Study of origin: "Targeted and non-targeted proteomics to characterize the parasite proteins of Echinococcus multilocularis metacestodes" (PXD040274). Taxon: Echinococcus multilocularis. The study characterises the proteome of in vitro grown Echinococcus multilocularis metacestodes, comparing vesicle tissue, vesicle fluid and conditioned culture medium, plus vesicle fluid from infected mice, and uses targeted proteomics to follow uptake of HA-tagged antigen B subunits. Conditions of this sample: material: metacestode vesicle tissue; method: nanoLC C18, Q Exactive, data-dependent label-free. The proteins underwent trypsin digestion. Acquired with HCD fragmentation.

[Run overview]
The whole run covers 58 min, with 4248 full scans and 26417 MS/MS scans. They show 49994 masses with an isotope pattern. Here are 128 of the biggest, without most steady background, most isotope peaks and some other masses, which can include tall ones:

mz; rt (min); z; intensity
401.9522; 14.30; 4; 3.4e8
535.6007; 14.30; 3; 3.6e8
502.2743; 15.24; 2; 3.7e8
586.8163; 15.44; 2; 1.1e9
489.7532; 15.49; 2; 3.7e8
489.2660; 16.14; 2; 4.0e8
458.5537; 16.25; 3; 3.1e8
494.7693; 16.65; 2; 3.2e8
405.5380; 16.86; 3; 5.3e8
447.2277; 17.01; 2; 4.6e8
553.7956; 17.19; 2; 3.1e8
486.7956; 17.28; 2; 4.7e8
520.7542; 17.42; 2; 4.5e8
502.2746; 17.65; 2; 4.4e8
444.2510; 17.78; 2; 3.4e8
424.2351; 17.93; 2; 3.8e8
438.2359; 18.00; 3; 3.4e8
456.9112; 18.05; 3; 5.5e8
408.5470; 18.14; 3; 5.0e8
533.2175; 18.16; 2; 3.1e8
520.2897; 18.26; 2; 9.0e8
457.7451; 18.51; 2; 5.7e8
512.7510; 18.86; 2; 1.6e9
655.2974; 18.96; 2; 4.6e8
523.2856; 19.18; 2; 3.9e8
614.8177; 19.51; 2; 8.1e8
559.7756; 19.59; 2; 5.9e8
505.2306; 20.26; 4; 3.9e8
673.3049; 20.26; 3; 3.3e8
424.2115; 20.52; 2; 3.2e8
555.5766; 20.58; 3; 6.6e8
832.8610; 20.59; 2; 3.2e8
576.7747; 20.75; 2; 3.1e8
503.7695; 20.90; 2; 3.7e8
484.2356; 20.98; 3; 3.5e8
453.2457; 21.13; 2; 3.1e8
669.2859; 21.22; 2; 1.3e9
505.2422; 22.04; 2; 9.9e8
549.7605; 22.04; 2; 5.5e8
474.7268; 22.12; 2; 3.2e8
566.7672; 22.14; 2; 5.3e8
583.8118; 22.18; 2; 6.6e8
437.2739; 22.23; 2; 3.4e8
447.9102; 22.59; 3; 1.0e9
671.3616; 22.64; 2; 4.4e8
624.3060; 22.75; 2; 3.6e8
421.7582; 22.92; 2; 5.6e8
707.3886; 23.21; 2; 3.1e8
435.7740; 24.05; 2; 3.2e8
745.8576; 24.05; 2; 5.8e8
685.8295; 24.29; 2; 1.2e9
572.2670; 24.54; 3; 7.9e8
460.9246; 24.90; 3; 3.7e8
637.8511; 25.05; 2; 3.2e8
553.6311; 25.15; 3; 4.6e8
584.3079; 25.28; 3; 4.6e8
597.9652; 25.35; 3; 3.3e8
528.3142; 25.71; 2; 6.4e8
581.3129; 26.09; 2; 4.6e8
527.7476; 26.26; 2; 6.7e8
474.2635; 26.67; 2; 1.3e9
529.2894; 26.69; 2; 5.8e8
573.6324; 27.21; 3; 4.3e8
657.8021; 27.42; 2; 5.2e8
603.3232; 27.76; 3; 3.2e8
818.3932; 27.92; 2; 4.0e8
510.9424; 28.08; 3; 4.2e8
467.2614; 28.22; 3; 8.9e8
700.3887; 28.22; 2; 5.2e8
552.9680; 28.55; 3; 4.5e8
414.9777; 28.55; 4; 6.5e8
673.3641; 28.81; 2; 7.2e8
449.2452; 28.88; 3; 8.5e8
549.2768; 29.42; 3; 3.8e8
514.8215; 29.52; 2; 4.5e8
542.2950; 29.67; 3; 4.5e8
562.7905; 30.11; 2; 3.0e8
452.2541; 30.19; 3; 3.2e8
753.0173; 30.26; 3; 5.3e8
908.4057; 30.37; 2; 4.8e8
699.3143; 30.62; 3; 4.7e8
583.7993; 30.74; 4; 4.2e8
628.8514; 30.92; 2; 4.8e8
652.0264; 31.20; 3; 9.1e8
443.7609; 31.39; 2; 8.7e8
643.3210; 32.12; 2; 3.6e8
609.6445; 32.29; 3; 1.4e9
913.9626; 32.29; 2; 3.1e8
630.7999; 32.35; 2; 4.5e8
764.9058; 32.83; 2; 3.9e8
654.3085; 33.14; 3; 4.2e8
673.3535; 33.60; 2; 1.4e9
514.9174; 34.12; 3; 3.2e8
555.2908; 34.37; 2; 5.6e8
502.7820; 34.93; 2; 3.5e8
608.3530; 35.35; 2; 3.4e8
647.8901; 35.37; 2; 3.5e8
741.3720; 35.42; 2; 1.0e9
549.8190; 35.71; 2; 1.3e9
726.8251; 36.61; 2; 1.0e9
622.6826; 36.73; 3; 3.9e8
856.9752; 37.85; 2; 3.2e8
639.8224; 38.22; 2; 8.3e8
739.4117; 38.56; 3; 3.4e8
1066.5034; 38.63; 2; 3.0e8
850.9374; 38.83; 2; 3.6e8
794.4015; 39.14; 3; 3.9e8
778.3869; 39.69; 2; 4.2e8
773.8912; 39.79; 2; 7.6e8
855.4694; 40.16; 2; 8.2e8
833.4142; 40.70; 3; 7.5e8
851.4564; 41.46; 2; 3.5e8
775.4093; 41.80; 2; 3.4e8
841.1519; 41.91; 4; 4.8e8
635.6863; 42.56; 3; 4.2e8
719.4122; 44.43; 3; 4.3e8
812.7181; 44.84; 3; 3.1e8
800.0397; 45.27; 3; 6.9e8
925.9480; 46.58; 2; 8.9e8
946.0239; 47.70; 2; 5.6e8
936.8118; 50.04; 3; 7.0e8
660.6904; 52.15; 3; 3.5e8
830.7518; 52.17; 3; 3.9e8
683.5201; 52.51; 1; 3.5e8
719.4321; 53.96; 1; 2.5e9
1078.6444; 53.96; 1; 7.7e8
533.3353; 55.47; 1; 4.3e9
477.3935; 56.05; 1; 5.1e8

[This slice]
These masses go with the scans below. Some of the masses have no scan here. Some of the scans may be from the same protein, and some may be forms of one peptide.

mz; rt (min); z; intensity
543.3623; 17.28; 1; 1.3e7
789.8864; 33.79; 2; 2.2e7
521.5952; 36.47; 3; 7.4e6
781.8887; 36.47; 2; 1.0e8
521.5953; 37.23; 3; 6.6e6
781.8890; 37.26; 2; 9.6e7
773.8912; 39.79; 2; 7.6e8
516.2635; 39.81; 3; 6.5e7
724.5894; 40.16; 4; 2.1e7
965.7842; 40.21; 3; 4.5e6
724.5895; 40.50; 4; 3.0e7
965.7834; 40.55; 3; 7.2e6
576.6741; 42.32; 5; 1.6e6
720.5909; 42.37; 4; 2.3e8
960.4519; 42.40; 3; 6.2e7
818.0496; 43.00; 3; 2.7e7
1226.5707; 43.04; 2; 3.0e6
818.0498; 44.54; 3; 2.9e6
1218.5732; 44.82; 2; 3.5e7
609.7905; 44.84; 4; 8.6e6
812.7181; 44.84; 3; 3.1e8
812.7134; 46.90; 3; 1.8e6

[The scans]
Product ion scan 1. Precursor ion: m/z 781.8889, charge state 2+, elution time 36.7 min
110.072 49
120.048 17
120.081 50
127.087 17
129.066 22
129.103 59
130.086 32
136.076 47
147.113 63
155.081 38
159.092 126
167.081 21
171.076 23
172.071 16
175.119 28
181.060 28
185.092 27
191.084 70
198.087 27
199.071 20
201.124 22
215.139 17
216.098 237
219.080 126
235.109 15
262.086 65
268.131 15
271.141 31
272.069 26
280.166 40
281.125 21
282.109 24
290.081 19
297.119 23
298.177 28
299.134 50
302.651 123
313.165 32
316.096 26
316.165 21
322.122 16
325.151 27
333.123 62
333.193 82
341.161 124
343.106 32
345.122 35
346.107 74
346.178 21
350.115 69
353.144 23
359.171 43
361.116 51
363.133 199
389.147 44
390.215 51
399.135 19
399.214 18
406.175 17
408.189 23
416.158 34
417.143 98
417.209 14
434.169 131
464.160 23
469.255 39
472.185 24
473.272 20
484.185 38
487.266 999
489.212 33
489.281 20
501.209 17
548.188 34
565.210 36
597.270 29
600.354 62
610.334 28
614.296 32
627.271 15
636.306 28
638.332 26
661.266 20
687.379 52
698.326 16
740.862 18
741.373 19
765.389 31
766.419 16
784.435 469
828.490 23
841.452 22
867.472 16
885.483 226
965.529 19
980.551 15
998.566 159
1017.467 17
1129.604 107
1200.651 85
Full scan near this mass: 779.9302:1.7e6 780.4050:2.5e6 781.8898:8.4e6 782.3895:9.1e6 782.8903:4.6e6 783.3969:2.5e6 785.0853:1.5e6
ID: TNM(ox)AMLTPSLPGWK (99%)
Annotated peaks:
127.087 internal PG-CO
129.103 y1-H2O
130.086 y1-NH3
147.113 y1
155.081 internal PG
159.092 W immonium
167.081 internal PS-H2O
185.092 internal PS
191.084 internal M(ox)A-CO
198.087 b2-H2O
199.071 b2-NH3
201.124 internal SL
215.139 internal LT
216.098 b2
219.080 internal M(ox)A
262.086 internal NM(ox)
280.166 internal PSL-H2O
298.177 internal PSL
299.134 b3-CH4SO
316.165 y2-NH3
333.123 internal NM(ox)A
333.193 y2
341.161 internal PGW
345.122 b3-H2O
346.107 b3-NH3
346.178 internal MLT
363.133 b3
390.215 y3
406.175 a4
416.158 b4-H2O
417.143 b4-NH3
434.169 b4
464.160 internal NM(ox)AM
469.255 y4-H2O
487.266 y4
501.209 b5-CH4SO
548.188 b5-NH3
565.210 b5
600.354 y5
614.296 b6-CH4SO
638.332 internal PSLPGW
661.266 b6-NH3
687.379 y6
766.419 y7-H2O
784.435 y7
867.472 y8-H2O
885.483 y8
980.551 y9-H2O
998.566 y9
1129.604 y10
1200.651 y11

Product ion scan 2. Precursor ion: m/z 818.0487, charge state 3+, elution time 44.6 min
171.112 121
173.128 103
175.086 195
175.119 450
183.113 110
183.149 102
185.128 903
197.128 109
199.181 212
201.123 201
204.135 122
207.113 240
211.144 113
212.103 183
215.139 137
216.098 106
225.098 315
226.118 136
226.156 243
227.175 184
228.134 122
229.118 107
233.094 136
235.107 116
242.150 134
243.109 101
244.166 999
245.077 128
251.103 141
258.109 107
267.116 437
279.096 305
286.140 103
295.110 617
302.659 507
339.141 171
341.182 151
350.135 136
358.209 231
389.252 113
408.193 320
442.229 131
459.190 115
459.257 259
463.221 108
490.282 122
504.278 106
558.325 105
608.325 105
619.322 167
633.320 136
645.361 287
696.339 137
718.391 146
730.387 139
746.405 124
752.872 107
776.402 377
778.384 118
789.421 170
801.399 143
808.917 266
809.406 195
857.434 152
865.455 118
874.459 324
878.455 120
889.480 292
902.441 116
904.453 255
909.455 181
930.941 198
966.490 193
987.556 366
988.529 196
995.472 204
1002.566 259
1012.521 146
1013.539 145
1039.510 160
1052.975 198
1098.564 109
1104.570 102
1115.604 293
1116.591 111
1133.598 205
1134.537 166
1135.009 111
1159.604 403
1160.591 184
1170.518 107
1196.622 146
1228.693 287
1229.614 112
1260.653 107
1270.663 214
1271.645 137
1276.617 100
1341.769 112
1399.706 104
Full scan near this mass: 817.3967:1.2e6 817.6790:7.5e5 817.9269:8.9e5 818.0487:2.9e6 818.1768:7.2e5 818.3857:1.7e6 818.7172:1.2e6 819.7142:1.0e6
ID: IAYDEGWM(ox)AEHMLIMSVTNPK (98%)
Annotated peaks:
185.128 b2
226.156 y2-H2O
244.166 y2
341.182 y3-NH3
350.135 internal AYD
358.209 y3
442.229 y4-NH3
459.257 y4
463.221 b4
558.325 y5
645.361 y6
776.402 y7
809.406 y14++
889.480 y8
902.441 y15++
930.941 y16++
995.472 y17++
1002.566 y9
1052.975 y18++
1115.604 y10-H2O
1116.591 y10-NH3
1133.598 y10
1270.663 y11
1399.706 y12

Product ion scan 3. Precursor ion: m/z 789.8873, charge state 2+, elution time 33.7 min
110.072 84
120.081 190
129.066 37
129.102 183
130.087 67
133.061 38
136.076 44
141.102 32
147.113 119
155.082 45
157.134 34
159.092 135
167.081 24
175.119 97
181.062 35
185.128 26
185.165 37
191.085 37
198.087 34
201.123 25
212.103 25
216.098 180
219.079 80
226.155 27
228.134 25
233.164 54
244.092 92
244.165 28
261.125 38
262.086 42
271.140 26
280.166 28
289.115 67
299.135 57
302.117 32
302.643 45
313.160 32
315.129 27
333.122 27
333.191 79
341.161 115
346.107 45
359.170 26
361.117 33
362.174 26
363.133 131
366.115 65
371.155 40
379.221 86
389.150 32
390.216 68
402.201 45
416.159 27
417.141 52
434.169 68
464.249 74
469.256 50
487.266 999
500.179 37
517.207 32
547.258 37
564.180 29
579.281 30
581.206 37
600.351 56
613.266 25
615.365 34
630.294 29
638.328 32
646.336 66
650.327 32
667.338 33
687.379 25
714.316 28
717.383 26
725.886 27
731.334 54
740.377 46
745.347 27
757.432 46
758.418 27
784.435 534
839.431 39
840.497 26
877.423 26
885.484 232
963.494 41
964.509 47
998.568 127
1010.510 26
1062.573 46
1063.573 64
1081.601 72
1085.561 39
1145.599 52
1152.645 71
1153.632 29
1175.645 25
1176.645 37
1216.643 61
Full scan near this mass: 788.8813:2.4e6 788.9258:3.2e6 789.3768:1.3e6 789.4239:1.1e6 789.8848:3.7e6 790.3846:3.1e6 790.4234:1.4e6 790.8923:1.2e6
Relative to scan 1, this peptide measures about 16.00 Da heavier. Recurring here: that scan's y2, y3, y4, y5, y6, y7, y8 and y9. Shifted by that mass: that scan's b5 to 581.206, y10 to 1145.599, y11 to 1216.643.
ID: TNM(ox)AM(ox)LTPSLPGWK (99%)
Annotated peaks:
129.102 y1-H2O
130.087 y1-NH3
147.113 y1
155.082 internal PG
159.092 W immonium
191.085 internal M(ox)A-CO
198.087 b2-H2O
201.123 internal SL
216.098 b2
219.079 internal M(ox)A
261.125 internal M(ox)L
262.086 internal NM(ox)
299.135 b3-CH4SO
333.122 internal NM(ox)A
333.191 y2
341.161 internal PGW
346.107 b3-NH3
362.174 internal M(ox)LT
363.133 b3
366.115 internal M(ox)AM(ox)
390.216 y3
416.159 b4-H2O
417.141 b4-NH3
434.169 b4
469.256 y4-H2O
487.266 y4
517.207 b5-CH4SO
564.180 b5-NH3
581.206 b5
600.351 y5
630.294 b6-CH4SO
638.328 internal PSLPGW
687.379 y6
731.334 b7-CH4SO
784.435 y7
885.484 y8
998.568 y9
1081.601 y10-CH4SO
1145.599 y10
1152.645 y11-CH4SO
1216.643 y11

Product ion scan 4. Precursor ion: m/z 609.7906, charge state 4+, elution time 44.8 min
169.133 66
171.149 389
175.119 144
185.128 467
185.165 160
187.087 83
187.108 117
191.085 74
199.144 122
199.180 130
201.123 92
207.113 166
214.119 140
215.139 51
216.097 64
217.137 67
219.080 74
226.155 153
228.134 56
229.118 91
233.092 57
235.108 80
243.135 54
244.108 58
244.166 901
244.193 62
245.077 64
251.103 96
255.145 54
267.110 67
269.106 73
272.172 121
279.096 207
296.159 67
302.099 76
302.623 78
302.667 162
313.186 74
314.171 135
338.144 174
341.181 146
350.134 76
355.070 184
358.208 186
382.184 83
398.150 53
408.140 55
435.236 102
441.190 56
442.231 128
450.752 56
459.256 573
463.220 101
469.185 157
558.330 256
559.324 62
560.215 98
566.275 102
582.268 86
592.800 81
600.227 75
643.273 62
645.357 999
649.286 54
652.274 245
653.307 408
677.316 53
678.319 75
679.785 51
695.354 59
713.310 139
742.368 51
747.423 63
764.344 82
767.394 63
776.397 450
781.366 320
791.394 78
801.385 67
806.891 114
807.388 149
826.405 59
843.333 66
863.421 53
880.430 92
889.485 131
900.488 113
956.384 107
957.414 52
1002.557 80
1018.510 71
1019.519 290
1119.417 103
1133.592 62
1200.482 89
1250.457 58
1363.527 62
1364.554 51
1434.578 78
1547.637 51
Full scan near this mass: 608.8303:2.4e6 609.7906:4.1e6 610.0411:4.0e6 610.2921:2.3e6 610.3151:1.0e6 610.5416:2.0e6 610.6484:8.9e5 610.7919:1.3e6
Against scan 2, the neutral mass is about 15.99 Da lighter. Shared peaks include that scan's y3, y4, y5, y6, y7, y8, y9 and y10.
ID: IAYDEGWMAEHMLIMSVTNPK (99%)
Annotated peaks:
185.128 b2
226.155 y2-H2O
244.166 y2
302.099 internal DEG
314.171 y6-H2O++
338.144 internal AEH
341.181 y3-NH3
350.134 internal AYD
358.208 y3
398.150 internal EHM
408.140 internal YDE
442.231 y4-NH3
459.256 y4
463.220 b4
469.185 internal MAEH
558.330 y5
643.273 b11-H2O++
645.357 y6
649.286 b6
652.274 b11++
776.397 y7
801.385 y14++
889.485 y8
1002.557 y9
1133.592 y10
1434.578 b12

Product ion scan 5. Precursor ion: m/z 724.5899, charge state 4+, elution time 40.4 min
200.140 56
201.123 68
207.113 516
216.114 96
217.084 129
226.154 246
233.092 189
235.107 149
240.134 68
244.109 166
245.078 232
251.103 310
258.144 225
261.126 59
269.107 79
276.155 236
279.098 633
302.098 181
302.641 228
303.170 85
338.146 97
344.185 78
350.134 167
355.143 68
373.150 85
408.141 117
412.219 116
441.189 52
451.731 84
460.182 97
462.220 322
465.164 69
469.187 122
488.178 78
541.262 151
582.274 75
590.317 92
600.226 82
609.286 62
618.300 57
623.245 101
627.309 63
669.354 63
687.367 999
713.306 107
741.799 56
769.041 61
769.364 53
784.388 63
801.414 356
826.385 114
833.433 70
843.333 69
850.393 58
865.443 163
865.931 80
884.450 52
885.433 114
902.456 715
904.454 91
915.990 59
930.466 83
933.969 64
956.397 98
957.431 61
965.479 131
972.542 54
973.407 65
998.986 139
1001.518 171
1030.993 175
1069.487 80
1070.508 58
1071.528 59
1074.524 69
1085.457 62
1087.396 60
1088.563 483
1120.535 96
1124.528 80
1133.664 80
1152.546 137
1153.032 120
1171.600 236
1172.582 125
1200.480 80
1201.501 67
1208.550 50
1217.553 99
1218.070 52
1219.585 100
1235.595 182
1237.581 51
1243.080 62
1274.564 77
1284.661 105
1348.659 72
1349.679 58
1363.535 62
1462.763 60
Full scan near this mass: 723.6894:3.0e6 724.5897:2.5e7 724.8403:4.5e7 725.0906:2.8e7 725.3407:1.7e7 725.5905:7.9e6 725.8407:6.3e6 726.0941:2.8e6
Compared with scan 2, this peptide measures about 443.21 Da heavier. Moved by the same mass: scan 2's y2 to 687.367 (y6 here), y3 to 801.414 (y7 here), y4 to 902.456 (y8 here), y5 to 1001.518 (y9 here), y6 to 1088.563 (y10 here).
ID: IAYDEGWMAEHMLIM(ox)SVTNPKGEEK (98%)
Annotated peaks:
258.144 y2-H2O
276.155 y2
302.098 internal DEG
338.146 internal AEH
344.185 y6++
350.134 internal AYD
355.143 internal EGW-H2O
373.150 internal EGW
408.141 internal YDE
412.219 internal VTNP
451.731 y8++
462.220 y4
465.164 internal YDEG
469.187 internal MAEH
488.178 internal DEGW
541.262 internal PKGEE
590.317 y5
609.286 y11-H2O++
618.300 y11++
669.354 y6-H2O
687.367 y6
784.388 y7-NH3
801.414 y7
833.433 y15-CH4SO++
865.443 y15++
884.450 y8-H2O
885.433 y8-NH3
902.456 y8
965.479 y17++
1001.518 y9
1030.993 y18++
1071.528 y10-NH3
1088.563 y10
1152.546 y20++
1171.600 y11-CH4SO
1208.550 b21-H2O++
1217.553 b21++
1235.595 y11
1237.581 b22-NH3++
1274.564 y22++
1348.659 y12

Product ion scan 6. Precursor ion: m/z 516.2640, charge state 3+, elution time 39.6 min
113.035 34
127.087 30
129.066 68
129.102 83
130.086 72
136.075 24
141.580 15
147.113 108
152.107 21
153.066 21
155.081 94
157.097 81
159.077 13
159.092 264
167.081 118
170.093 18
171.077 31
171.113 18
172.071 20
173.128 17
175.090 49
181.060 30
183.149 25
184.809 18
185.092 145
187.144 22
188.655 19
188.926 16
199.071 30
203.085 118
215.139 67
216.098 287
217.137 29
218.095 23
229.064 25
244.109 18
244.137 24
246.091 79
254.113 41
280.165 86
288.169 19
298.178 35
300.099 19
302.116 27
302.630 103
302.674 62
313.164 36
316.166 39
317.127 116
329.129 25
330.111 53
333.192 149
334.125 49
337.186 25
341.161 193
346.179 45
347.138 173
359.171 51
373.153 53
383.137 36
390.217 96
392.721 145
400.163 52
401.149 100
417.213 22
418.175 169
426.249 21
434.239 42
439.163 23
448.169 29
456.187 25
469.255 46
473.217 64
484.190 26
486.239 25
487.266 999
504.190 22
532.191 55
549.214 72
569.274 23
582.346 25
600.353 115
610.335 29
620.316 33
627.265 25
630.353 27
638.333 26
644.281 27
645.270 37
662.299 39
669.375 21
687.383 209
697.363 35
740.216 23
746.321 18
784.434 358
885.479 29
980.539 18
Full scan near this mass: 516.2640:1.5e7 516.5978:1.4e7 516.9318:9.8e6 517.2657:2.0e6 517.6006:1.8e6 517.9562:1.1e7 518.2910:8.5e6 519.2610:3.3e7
Compared with scan 1, this peptide measures about 15.99 Da lighter. Shared peaks include scan 1's y1, y2, y3, y4, y5, y6, y7 and y8. Shifted by that mass: scan 1's b3 to 347.138, b4 to 418.175, b5 to 549.214.
ID: TNMAMLTPSLPGWK (99%)
Annotated peaks:
127.087 internal PG-CO
129.102 y1-H2O
130.086 y1-NH3
147.113 y1
155.081 internal PG
157.097 internal PS-CO
159.092 W immonium
167.081 internal PS-H2O
175.090 internal MA-CO
185.092 internal PS
187.144 internal LT-CO
199.071 b2-NH3
203.085 internal MA
215.139 internal LT
216.098 b2
218.095 internal NM-CO
244.109 internal GW
244.137 y4++
246.091 internal NM
280.165 internal PSL-H2O
298.178 internal PSL
316.166 y2-NH3
317.127 internal NMA
329.129 b3-H2O
330.111 b3-NH3
333.192 y2
334.125 internal MAM
341.161 internal PGW
346.179 internal MLT
347.138 b3
390.217 y3
392.721 y7++
400.163 b4-H2O
401.149 b4-NH3
417.213 internal AMLT
418.175 b4
434.239 y8-H2O++
448.169 internal NMAM
469.255 y4-H2O
487.266 y4
532.191 b5-NH3
549.214 b5
600.353 y5
638.333 internal PSLPGW
645.270 b6-NH3
662.299 b6
669.375 y6-H2O
687.383 y6
746.321 b7-NH3
784.434 y7
885.479 y8

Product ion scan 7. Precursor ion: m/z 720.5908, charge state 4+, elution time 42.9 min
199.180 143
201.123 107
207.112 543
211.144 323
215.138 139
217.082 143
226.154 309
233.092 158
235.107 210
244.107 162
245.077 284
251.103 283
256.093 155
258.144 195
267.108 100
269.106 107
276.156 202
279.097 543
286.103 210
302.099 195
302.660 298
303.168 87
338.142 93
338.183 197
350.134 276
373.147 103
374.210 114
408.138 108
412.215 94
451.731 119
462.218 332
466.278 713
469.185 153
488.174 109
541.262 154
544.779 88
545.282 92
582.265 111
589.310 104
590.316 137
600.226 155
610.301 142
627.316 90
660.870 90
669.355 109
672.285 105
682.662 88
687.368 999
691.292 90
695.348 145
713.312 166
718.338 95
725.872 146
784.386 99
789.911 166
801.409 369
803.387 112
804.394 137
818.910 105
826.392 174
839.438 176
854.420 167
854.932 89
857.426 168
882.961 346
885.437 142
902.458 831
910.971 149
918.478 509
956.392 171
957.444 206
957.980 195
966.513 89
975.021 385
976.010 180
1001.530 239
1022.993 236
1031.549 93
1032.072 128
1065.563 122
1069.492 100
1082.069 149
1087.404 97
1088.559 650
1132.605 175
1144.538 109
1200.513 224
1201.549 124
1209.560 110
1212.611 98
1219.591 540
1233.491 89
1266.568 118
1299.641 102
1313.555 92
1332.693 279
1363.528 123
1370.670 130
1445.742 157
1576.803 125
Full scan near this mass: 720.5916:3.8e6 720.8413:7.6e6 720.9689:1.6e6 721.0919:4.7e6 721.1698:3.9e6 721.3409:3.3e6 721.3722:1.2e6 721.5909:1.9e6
Against scan 5, the neutral mass is about 16.00 Da lighter. Shared peaks include scan 5's y4, y5, y6, y7, y8, y8++, y9 and y10. Moved by the same mass, divided by the ion's charge: that scan's b21++ to 1209.560, y11 to 1219.591, y11++ to 610.301, y15++ to 857.426, y18++ to 1022.993.
ID: IAYDEGWMAEHMLIMSVTNPKGEEK (99%)
Annotated peaks:
258.144 y2-H2O
276.156 y2
302.099 internal DEG
350.134 internal AYD
373.147 internal EGW
408.138 internal YDE
412.215 internal VTNP
451.731 y8++
462.218 y4
469.185 internal MAEH
488.174 internal DEGW
541.262 internal PKGEE
544.779 y10++
545.282 y10++ isotope
590.316 y5
610.301 y11++
669.355 y6-H2O
687.368 y6
784.386 y7-NH3
801.409 y7
857.426 y15++
885.437 y8-NH3
902.458 y8
1001.530 y9
1022.993 y18++
1088.559 y10
1144.538 y20++
1209.560 b21++
1219.591 y11
1266.568 y22++
1332.693 y12
1445.742 y13
1576.803 y14

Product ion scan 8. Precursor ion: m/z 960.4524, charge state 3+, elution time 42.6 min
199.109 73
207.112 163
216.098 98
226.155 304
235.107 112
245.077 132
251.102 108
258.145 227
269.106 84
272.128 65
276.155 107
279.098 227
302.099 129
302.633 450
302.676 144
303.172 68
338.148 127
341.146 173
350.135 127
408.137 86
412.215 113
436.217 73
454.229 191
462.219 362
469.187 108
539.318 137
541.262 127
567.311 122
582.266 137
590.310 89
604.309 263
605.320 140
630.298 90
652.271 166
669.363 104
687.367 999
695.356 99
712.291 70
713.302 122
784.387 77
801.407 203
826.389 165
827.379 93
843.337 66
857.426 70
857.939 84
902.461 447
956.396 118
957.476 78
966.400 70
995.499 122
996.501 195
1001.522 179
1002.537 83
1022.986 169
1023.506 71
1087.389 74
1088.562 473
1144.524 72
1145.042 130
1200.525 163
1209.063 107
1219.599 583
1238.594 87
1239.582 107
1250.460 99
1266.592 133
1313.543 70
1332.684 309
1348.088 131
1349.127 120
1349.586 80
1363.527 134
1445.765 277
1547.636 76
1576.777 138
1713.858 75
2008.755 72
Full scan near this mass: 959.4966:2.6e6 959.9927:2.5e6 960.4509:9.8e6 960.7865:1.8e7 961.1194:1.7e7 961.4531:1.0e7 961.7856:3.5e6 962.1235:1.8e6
Same neutral mass as scan 7, at another charge and at about the same time. Shared peaks include that scan's y11, y12, y13, y14, y15++, y18++, y20++ and y22++.
ID: IAYDEGWMAEHMLIMSVTNPKGEEK (99%)
Annotated peaks:
207.112 internal AY-CO
216.098 internal TN
226.155 internal PK
235.107 internal AY
245.077 internal DE
251.102 internal YD-CO
258.145 y2-H2O
269.106 internal HM
276.155 y2
279.098 internal YD
302.099 internal DEG
350.135 internal AYD
408.137 internal YDE
412.215 internal VTNP
462.219 y4
469.187 internal MAEH
541.262 internal PKGEE
590.310 y5
652.271 b11++
669.363 y6-H2O
687.367 y6
784.387 y7-NH3
801.407 y7
857.426 y15++
902.461 y8
957.476 y17++
966.400 b8
1001.522 y9
1022.986 y18++
1088.562 y10
1144.524 y20++
1209.063 y21++
1219.599 y11
1266.592 y22++
1332.684 y12
1348.088 y23++
1445.765 y13
1547.636 b13
1576.777 y14
1713.858 y15

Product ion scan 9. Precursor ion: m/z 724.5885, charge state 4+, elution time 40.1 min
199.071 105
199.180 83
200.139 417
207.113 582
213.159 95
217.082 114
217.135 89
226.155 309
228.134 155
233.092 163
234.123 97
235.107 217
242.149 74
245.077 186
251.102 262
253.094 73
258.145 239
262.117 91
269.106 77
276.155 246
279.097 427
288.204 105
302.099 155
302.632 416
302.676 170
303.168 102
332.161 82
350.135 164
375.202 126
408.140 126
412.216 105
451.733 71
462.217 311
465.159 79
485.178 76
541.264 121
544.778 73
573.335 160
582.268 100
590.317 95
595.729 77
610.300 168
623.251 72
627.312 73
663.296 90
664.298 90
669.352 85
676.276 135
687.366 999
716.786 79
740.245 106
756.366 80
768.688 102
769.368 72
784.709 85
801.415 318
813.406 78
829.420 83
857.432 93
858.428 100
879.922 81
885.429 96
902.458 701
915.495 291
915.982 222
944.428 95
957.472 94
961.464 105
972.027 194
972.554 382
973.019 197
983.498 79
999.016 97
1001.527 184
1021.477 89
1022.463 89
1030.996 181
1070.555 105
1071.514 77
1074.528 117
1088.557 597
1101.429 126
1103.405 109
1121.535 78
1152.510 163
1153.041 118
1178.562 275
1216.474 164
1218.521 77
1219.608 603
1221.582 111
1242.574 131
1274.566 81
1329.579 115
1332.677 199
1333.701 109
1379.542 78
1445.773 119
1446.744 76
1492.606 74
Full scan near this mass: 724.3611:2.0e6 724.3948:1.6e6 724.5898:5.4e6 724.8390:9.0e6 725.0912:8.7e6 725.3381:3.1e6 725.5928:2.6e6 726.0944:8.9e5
The same precursor as scan 5 and at about the same time. A modification may sit on another residue here, which would move the fragments between the two sites. The peaks in common include scan 5's y6, y7, y8, y8++, y9, y10, y18++ and y22++.
ID: IAYDEGWM(ox)AEHMLIMSVTNPKGEEK (95%)
Annotated peaks:
258.145 y2-H2O
276.155 y2
302.099 internal DEG
332.161 internal IMS
350.135 internal AYD
408.140 internal YDE
412.216 internal VTNP
451.733 y8++
462.217 y4
465.159 internal YDEG
485.178 internal M(ox)AEH
541.264 internal PKGEE
544.778 y10++
590.317 y5
610.300 y11++
669.352 y6-H2O
687.366 y6
716.786 b12-H2O++
768.688 y20+++
801.415 y7
857.432 y15++
885.429 y8-NH3
902.458 y8
957.472 y17++
983.498 y9-H2O
1001.527 y9
1022.463 y18-NH3++
1030.996 y18++
1070.555 y10-H2O
1071.514 y10-NH3
1088.557 y10
1219.608 y11
1242.574 y22-CH4SO++
1274.566 y22++
1332.677 y12
1445.773 y13

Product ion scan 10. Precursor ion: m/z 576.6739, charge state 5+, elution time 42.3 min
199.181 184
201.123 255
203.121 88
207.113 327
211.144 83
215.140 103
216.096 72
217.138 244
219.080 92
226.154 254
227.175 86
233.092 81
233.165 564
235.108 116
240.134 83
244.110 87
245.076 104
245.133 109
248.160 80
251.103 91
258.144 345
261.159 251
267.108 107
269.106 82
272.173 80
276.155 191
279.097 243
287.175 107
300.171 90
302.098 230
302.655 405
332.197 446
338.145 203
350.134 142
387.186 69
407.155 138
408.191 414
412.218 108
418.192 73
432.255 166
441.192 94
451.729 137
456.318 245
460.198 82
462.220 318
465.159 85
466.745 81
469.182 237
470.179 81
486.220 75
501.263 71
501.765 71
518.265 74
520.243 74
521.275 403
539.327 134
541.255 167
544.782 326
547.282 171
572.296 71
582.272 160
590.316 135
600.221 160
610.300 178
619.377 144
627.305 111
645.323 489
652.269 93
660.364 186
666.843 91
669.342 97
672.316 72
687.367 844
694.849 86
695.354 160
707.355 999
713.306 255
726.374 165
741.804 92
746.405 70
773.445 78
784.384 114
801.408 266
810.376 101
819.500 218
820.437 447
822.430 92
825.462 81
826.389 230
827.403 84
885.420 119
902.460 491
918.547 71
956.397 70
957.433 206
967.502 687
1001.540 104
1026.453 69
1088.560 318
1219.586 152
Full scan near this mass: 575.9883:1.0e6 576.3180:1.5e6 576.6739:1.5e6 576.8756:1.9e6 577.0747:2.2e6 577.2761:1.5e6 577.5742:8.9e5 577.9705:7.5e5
The same neutral mass as scan 7, at another charge. Recurring here: scan 7's y7, y8, y8++, y9, y10, y10++, y11 and y11++.
ID: IAYDEGWMAEHMLIMSVTNPKGEEK (90%)
Annotated peaks:
258.144 y2-H2O
276.155 y2
302.098 internal DEG
338.145 internal AEH
350.134 internal AYD
387.186 y3-H2O
412.218 internal VTNP
451.729 y8++
462.220 y4
465.159 internal YDEG
469.182 internal MAEH
501.263 y9++
501.765 y9++ isotope
544.782 y10++
572.296 y5-H2O
590.316 y5
610.300 y11++
652.269 b11++
666.843 y12++
687.367 y6
784.384 y7-NH3
801.408 y7
885.420 y8-NH3
902.460 y8
1001.540 y9
1088.560 y10
1219.586 y11
Looks chimeric with: AIFLWLC(cam)TK (2+), giving y2 248.160, b3 332.197, y3 408.191, y4 521.275, y5 707.355, y6 820.437, y7 967.502

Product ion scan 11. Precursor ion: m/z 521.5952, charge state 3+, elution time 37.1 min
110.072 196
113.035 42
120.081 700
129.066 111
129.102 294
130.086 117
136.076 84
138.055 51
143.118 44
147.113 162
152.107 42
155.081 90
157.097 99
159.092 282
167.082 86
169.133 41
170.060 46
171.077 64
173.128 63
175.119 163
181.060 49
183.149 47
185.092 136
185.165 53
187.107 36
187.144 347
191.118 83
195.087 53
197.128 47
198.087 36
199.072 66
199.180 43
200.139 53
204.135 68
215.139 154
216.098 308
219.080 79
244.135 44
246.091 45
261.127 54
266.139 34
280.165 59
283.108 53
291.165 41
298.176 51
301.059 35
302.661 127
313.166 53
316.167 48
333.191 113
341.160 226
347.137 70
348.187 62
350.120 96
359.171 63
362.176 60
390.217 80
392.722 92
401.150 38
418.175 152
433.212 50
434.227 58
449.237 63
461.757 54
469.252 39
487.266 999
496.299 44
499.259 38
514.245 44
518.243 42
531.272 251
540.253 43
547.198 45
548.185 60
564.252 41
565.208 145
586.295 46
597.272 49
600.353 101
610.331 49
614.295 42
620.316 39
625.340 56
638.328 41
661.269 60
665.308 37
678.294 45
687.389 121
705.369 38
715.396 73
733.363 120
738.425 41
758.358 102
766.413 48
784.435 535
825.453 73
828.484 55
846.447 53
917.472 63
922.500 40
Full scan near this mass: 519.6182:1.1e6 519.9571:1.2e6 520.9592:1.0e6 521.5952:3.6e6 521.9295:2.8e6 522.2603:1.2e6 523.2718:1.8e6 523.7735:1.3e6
The same neutral mass as scan 1, in a different charge state and at about the same time. A modification may sit on another residue here, which would move the fragments between the two sites. Shared peaks include scan 1's b5, y1, y2, y3, y4, y5, y6 and y7.
ID: TNMAM(ox)LTPSLPGWK (99%)
Annotated peaks:
129.102 y1-H2O
130.086 y1-NH3
147.113 y1
159.092 W immonium
198.087 b2-H2O
199.072 b2-NH3
216.098 b2
244.135 y4++
280.165 internal PSL-H2O
298.176 internal PSL
316.167 y2-NH3
333.191 y2
341.160 internal PGW
347.137 b3
350.120 internal MAM(ox)
362.176 internal M(ox)LT
390.217 y3
392.722 y7++
401.150 b4-NH3
418.175 b4
433.212 internal AM(ox)LT
469.252 y4-H2O
487.266 y4
547.198 b5-H2O
548.185 b5-NH3
565.208 b5
600.353 y5
614.295 b6-CH4SO
638.328 internal PSLPGW
661.269 b6-NH3
678.294 b6
687.389 y6
766.413 y7-H2O
784.435 y7

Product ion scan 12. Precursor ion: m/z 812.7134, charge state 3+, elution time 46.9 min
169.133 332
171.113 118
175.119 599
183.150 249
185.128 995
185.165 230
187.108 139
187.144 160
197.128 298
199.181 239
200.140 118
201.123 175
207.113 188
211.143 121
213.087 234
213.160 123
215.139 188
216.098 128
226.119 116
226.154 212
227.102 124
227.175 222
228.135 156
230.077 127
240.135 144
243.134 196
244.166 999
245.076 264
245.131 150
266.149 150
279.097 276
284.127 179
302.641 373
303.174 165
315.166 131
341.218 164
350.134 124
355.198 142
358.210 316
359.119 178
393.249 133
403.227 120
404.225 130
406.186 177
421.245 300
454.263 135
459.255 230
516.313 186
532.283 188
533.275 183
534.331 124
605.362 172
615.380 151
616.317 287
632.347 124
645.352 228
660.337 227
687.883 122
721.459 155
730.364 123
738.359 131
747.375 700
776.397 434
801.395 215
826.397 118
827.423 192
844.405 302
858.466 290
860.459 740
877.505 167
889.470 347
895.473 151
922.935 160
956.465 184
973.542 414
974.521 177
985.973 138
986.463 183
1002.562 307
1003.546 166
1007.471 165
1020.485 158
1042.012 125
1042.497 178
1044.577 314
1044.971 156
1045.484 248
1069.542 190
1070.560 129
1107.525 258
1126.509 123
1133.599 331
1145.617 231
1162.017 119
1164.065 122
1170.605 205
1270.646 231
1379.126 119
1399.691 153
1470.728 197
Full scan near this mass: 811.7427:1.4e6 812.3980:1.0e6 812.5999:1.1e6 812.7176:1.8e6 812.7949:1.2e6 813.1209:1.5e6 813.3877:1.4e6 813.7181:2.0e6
Same neutral mass as scan 4, in a different charge state, but 2 min later. Recurring here: that scan's y3, y4, y6, y7, y8, y9, y10 and y14++.
ID: IAYDEGWMAEHMLIMSVTNPK (90%)
Annotated peaks:
185.128 b2
226.154 y2-H2O
244.166 y2
315.166 internal VTN
350.134 internal AYD
358.210 y3
459.255 y4
645.352 y6
776.397 y7
801.395 y14++
889.470 y8
922.935 y16++
1002.562 y9
1044.971 y18++
1126.509 y19++
1133.599 y10
1162.017 y20++
1270.646 y11
1399.691 y12
1470.728 y13

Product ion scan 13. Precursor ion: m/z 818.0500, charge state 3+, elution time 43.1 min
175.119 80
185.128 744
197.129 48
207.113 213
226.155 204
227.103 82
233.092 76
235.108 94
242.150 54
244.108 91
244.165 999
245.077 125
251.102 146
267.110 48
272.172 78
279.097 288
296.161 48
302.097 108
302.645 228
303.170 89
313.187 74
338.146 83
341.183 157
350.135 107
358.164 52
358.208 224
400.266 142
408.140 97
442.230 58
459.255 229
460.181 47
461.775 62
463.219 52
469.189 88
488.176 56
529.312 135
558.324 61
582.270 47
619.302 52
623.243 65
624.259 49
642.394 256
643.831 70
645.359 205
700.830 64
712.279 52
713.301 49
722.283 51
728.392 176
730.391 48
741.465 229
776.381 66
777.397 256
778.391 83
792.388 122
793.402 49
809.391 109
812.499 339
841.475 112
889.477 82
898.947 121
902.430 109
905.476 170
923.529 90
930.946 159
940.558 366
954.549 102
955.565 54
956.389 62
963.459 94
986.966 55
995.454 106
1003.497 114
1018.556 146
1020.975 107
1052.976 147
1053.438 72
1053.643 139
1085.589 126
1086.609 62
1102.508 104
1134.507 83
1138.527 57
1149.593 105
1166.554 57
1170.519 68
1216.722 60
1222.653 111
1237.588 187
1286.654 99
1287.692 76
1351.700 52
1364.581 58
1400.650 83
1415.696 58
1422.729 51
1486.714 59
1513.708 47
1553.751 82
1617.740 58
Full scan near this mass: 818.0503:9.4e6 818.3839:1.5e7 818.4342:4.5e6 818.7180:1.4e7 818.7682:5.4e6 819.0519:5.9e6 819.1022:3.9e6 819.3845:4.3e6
The same precursor as scan 2. A modification may sit on another residue here, which would move the fragments between the two sites. Shared peaks include scan 2's y4, y5, y6, y14++, y15++, y16++, y17++ and y18++.
ID: IAYDEGWMAEHMLIM(ox)SVTNPK (99%)
Annotated peaks:
185.128 b2
226.155 y2-H2O
244.165 y2
302.097 internal DEG
338.146 internal AEH
341.183 y3-NH3
350.135 internal AYD
358.208 y3
408.140 internal YDE
442.230 y4-NH3
459.255 y4
463.219 b4
488.176 internal DEGW
558.324 y5
643.831 y11++
645.359 y6
728.392 y7-CH4SO
777.397 y14-CH4SO++
792.388 y7
809.391 y14++
841.475 y8-CH4SO
898.947 y16-CH4SO++
902.430 y15++
905.476 y8
930.946 y16++
963.459 y17-CH4SO++
995.454 y17++
1018.556 y9
1020.975 y18-CH4SO++
1052.976 y18++
1102.508 y19-CH4SO++
1134.507 y19++
1149.593 y10
1222.653 y11-CH4SO
1286.654 y11
1351.700 y12-CH4SO
1415.696 y12
1422.729 y13-CH4SO

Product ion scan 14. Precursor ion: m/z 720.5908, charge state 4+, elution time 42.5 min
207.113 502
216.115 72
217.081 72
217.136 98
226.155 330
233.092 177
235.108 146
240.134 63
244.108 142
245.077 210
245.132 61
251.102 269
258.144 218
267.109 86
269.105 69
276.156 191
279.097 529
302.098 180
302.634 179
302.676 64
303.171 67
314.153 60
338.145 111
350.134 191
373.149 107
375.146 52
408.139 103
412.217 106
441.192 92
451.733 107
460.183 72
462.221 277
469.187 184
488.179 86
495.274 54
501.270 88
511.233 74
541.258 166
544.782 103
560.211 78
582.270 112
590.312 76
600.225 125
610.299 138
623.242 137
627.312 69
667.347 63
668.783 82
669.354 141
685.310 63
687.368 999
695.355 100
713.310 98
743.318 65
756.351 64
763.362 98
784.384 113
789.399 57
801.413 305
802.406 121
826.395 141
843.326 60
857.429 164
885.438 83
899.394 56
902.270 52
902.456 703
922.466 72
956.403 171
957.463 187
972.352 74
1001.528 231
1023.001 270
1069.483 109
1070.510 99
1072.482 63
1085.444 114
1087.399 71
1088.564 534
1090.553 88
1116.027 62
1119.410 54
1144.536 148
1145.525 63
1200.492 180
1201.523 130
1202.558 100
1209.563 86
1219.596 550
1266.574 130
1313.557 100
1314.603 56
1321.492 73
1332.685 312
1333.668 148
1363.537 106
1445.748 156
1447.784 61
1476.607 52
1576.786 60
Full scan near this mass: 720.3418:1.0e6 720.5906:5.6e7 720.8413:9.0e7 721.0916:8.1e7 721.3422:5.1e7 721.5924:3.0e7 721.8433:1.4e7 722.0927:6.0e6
The same precursor as scan 7 and at about the same time. The peaks in common include that scan's y11++, y12, y13, y14, y15++, y18++, y20++ and y22++.
ID: IAYDEGWMAEHMLIMSVTNPKGEEK (99%)
Annotated peaks:
207.113 internal AY-CO
216.115 internal GW-CO
217.081 internal DE-CO
217.136 internal ML-CO
226.155 internal PK
235.108 internal AY
244.108 internal GW
245.077 internal DE
245.132 internal ML
251.102 internal YD-CO
258.144 y2-H2O
267.109 internal EH
269.105 internal HM
276.156 y2
279.097 internal YD
302.098 internal DEG
338.145 internal AEH
350.134 internal AYD
373.149 internal EGW
375.146 internal GWM
408.139 internal YDE
412.217 internal VTNP
451.733 y8++
462.221 y4
469.187 internal MAEH
488.179 internal DEGW
495.274 internal HMLI
501.270 y9++
511.233 internal EHML
541.258 internal PKGEE
544.782 y10++
590.312 y5
610.299 y11++
669.354 y6-H2O
687.368 y6
763.362 y20+++
784.384 y7-NH3
801.413 y7
857.429 y15++
885.438 y8-NH3
902.456 y8
957.463 y17++
1001.528 y9
1023.001 y18++
1088.564 y10
1116.027 y19++
1144.536 y20++
1145.525 b20++
1202.558 y11-NH3
1209.563 b21++
1219.596 y11
1266.574 y22++
1332.685 y12
1445.748 y13
1576.786 y14

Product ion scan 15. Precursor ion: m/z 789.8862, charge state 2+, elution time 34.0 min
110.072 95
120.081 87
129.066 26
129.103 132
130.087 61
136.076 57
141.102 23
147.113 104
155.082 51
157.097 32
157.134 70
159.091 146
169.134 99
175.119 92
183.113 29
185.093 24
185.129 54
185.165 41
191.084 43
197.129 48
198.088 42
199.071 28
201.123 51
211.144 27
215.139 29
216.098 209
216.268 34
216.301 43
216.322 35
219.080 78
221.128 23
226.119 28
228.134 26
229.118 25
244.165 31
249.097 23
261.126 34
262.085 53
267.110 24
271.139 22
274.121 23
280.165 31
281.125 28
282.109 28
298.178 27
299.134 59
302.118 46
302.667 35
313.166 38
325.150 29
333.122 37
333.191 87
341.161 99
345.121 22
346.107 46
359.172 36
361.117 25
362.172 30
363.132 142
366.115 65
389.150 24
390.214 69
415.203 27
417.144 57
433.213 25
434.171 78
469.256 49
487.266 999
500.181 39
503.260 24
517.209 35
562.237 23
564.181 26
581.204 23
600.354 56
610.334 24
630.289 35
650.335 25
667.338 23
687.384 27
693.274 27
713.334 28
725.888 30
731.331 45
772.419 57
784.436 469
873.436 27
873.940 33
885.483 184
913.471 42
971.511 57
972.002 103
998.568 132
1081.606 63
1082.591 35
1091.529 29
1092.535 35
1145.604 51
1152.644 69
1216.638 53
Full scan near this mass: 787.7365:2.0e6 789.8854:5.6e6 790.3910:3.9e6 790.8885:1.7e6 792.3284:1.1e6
Same precursor as scan 3 and at about the same time. Recurring here: scan 3's y4, y5, y6, y7, y8, y9, y10 and y11.
ID: TNM(ox)AM(ox)LTPSLPGWK (99%)
Annotated peaks:
129.103 y1-H2O
130.087 y1-NH3
147.113 y1
155.082 internal PG
157.097 internal PS-CO
159.091 W immonium
183.113 internal SL-H2O
185.093 internal PS
191.084 internal M(ox)A-CO
197.129 internal LT-H2O
198.088 b2-H2O
199.071 b2-NH3
201.123 internal SL
211.144 internal LP
215.139 internal LT
216.098 b2
219.080 internal M(ox)A
261.126 internal M(ox)L
262.085 internal NM(ox)
280.165 internal PSL-H2O
298.178 internal PSL
299.134 b3-CH4SO
333.122 internal NM(ox)A
333.191 y2
341.161 internal PGW
345.121 b3-H2O
346.107 b3-NH3
362.172 internal M(ox)LT
363.132 b3
366.115 internal M(ox)AM(ox)
390.214 y3
417.144 b4-NH3
433.213 internal AM(ox)LT
434.171 b4
469.256 y4-H2O
487.266 y4
517.209 b5-CH4SO
564.181 b5-NH3
581.204 b5
600.354 y5
630.289 b6-CH4SO
687.384 y6
784.436 y7
885.483 y8
998.568 y9
1081.606 y10-CH4SO
1145.604 y10
1152.644 y11-CH4SO
1216.638 y11

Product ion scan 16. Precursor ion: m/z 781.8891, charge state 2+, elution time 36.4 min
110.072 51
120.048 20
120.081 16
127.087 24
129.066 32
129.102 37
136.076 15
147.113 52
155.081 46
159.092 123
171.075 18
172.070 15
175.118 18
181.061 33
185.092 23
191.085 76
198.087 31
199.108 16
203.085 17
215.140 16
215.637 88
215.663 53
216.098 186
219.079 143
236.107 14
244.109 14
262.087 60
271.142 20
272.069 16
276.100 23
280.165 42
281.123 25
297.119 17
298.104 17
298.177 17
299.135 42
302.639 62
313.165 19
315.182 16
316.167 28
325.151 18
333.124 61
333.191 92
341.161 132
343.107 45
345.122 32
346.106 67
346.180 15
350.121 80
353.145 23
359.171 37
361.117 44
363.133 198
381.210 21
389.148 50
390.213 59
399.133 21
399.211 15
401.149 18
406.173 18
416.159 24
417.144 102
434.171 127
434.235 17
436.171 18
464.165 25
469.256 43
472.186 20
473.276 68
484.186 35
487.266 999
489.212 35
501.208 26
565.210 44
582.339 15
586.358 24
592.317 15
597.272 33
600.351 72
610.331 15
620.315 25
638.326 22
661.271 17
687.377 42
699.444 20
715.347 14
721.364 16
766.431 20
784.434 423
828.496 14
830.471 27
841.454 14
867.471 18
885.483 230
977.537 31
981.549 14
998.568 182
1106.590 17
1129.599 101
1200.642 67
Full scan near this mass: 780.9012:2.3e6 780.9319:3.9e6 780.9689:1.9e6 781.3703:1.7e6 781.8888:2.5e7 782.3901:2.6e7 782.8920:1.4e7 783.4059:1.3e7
Same neutral mass as scan 11, in a different charge state. A modification may sit on another residue here, which would move the fragments between the two sites. Shared peaks include scan 11's b5, y1, y2, y3, y4, y5, y6 and y7.
ID: TNM(ox)AMLTPSLPGWK (99%)
Annotated peaks:
127.087 internal PG-CO
129.102 y1-H2O
147.113 y1
155.081 internal PG
159.092 W immonium
185.092 internal PS
191.085 internal M(ox)A-CO
198.087 b2-H2O
199.108 internal TP
203.085 internal AM
215.140 internal LT
216.098 b2
219.079 internal M(ox)A
244.109 internal GW
262.087 internal NM(ox)
280.165 internal PSL-H2O
298.177 internal PSL
299.135 b3-CH4SO
315.182 y2-H2O
316.167 y2-NH3
333.124 internal NM(ox)A
333.191 y2
341.161 internal PGW
345.122 b3-H2O
346.106 b3-NH3
346.180 internal MLT
350.121 internal M(ox)AM
363.133 b3
390.213 y3
406.173 a4
416.159 b4-H2O
417.144 b4-NH3
434.171 b4
434.235 y8-H2O++
464.165 internal NM(ox)AM
469.256 y4-H2O
487.266 y4
501.208 b5-CH4SO
565.210 b5
592.317 y11-NH3++
600.351 y5
638.326 internal PSLPGW
661.271 b6-NH3
687.377 y6
715.347 b7-CH4SO
766.431 y7-H2O
784.434 y7
867.471 y8-H2O
885.483 y8
998.568 y9
1129.599 y10
1200.642 y11

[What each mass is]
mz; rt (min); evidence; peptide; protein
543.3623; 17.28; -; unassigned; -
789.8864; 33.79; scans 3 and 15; TNM(ox)AM(ox)LTPSLPGWK; phosphoenolpyruvate carboxykinase (GTP) (I3NX80)
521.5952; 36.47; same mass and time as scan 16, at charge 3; TNM(ox)AMLTPSLPGWK; phosphoenolpyruvate carboxykinase (GTP) (I3NX80)
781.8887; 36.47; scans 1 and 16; TNM(ox)AMLTPSLPGWK; phosphoenolpyruvate carboxykinase (GTP) (I3NX80)
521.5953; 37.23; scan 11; TNMAM(ox)LTPSLPGWK; phosphoenolpyruvate carboxykinase (GTP) (I3NX80)
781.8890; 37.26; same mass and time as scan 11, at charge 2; TNMAM(ox)LTPSLPGWK; phosphoenolpyruvate carboxykinase (GTP) (I3NX80)
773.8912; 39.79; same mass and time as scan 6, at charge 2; TNMAMLTPSLPGWK; phosphoenolpyruvate carboxykinase (GTP) (I3NX80)
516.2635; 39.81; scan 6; TNMAMLTPSLPGWK; phosphoenolpyruvate carboxykinase (GTP) (I3NX80)
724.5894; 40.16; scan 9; IAYDEGWM(ox)AEHMLIMSVTNPKGEEK; phosphoenolpyruvate carboxykinase (GTP) (I3NX80)
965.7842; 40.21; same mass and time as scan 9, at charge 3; IAYDEGWM(ox)AEHMLIMSVTNPKGEEK; phosphoenolpyruvate carboxykinase (GTP) (I3NX80)
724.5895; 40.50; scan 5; IAYDEGWMAEHMLIM(ox)SVTNPKGEEK; phosphoenolpyruvate carboxykinase (GTP) (I3NX80)
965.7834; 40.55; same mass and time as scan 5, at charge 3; IAYDEGWMAEHMLIM(ox)SVTNPKGEEK; phosphoenolpyruvate carboxykinase (GTP) (I3NX80)
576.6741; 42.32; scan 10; IAYDEGWMAEHMLIMSVTNPKGEEK; phosphoenolpyruvate carboxykinase (GTP) (I3NX80)
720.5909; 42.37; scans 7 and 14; IAYDEGWMAEHMLIMSVTNPKGEEK; phosphoenolpyruvate carboxykinase (GTP) (I3NX80)
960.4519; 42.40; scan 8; IAYDEGWMAEHMLIMSVTNPKGEEK; phosphoenolpyruvate carboxykinase (GTP) (I3NX80)
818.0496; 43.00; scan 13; IAYDEGWMAEHMLIM(ox)SVTNPK; phosphoenolpyruvate carboxykinase (GTP) (I3NX80)
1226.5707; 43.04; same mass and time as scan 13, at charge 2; IAYDEGWMAEHMLIM(ox)SVTNPK; phosphoenolpyruvate carboxykinase (GTP) (I3NX80)
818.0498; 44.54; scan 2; IAYDEGWM(ox)AEHMLIMSVTNPK; phosphoenolpyruvate carboxykinase (GTP) (I3NX80)
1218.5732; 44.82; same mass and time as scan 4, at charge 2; IAYDEGWMAEHMLIMSVTNPK; phosphoenolpyruvate carboxykinase (GTP) (I3NX80)
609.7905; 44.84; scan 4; IAYDEGWMAEHMLIMSVTNPK; phosphoenolpyruvate carboxykinase (GTP) (I3NX80)
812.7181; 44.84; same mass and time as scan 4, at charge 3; IAYDEGWMAEHMLIMSVTNPK; phosphoenolpyruvate carboxykinase (GTP) (I3NX80)
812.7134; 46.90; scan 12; IAYDEGWMAEHMLIMSVTNPK; phosphoenolpyruvate carboxykinase (GTP) (I3NX80)

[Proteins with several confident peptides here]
- Scans 1, 2, 3, 4, 5, 6, 7, 8, 9, 10, 11, 12, 13, 14, 15 and 16: 3 peptides of phosphoenolpyruvate carboxykinase (GTP) (I3NX80). These scans cover residues 276-300 and 313-326 of its 644 residues.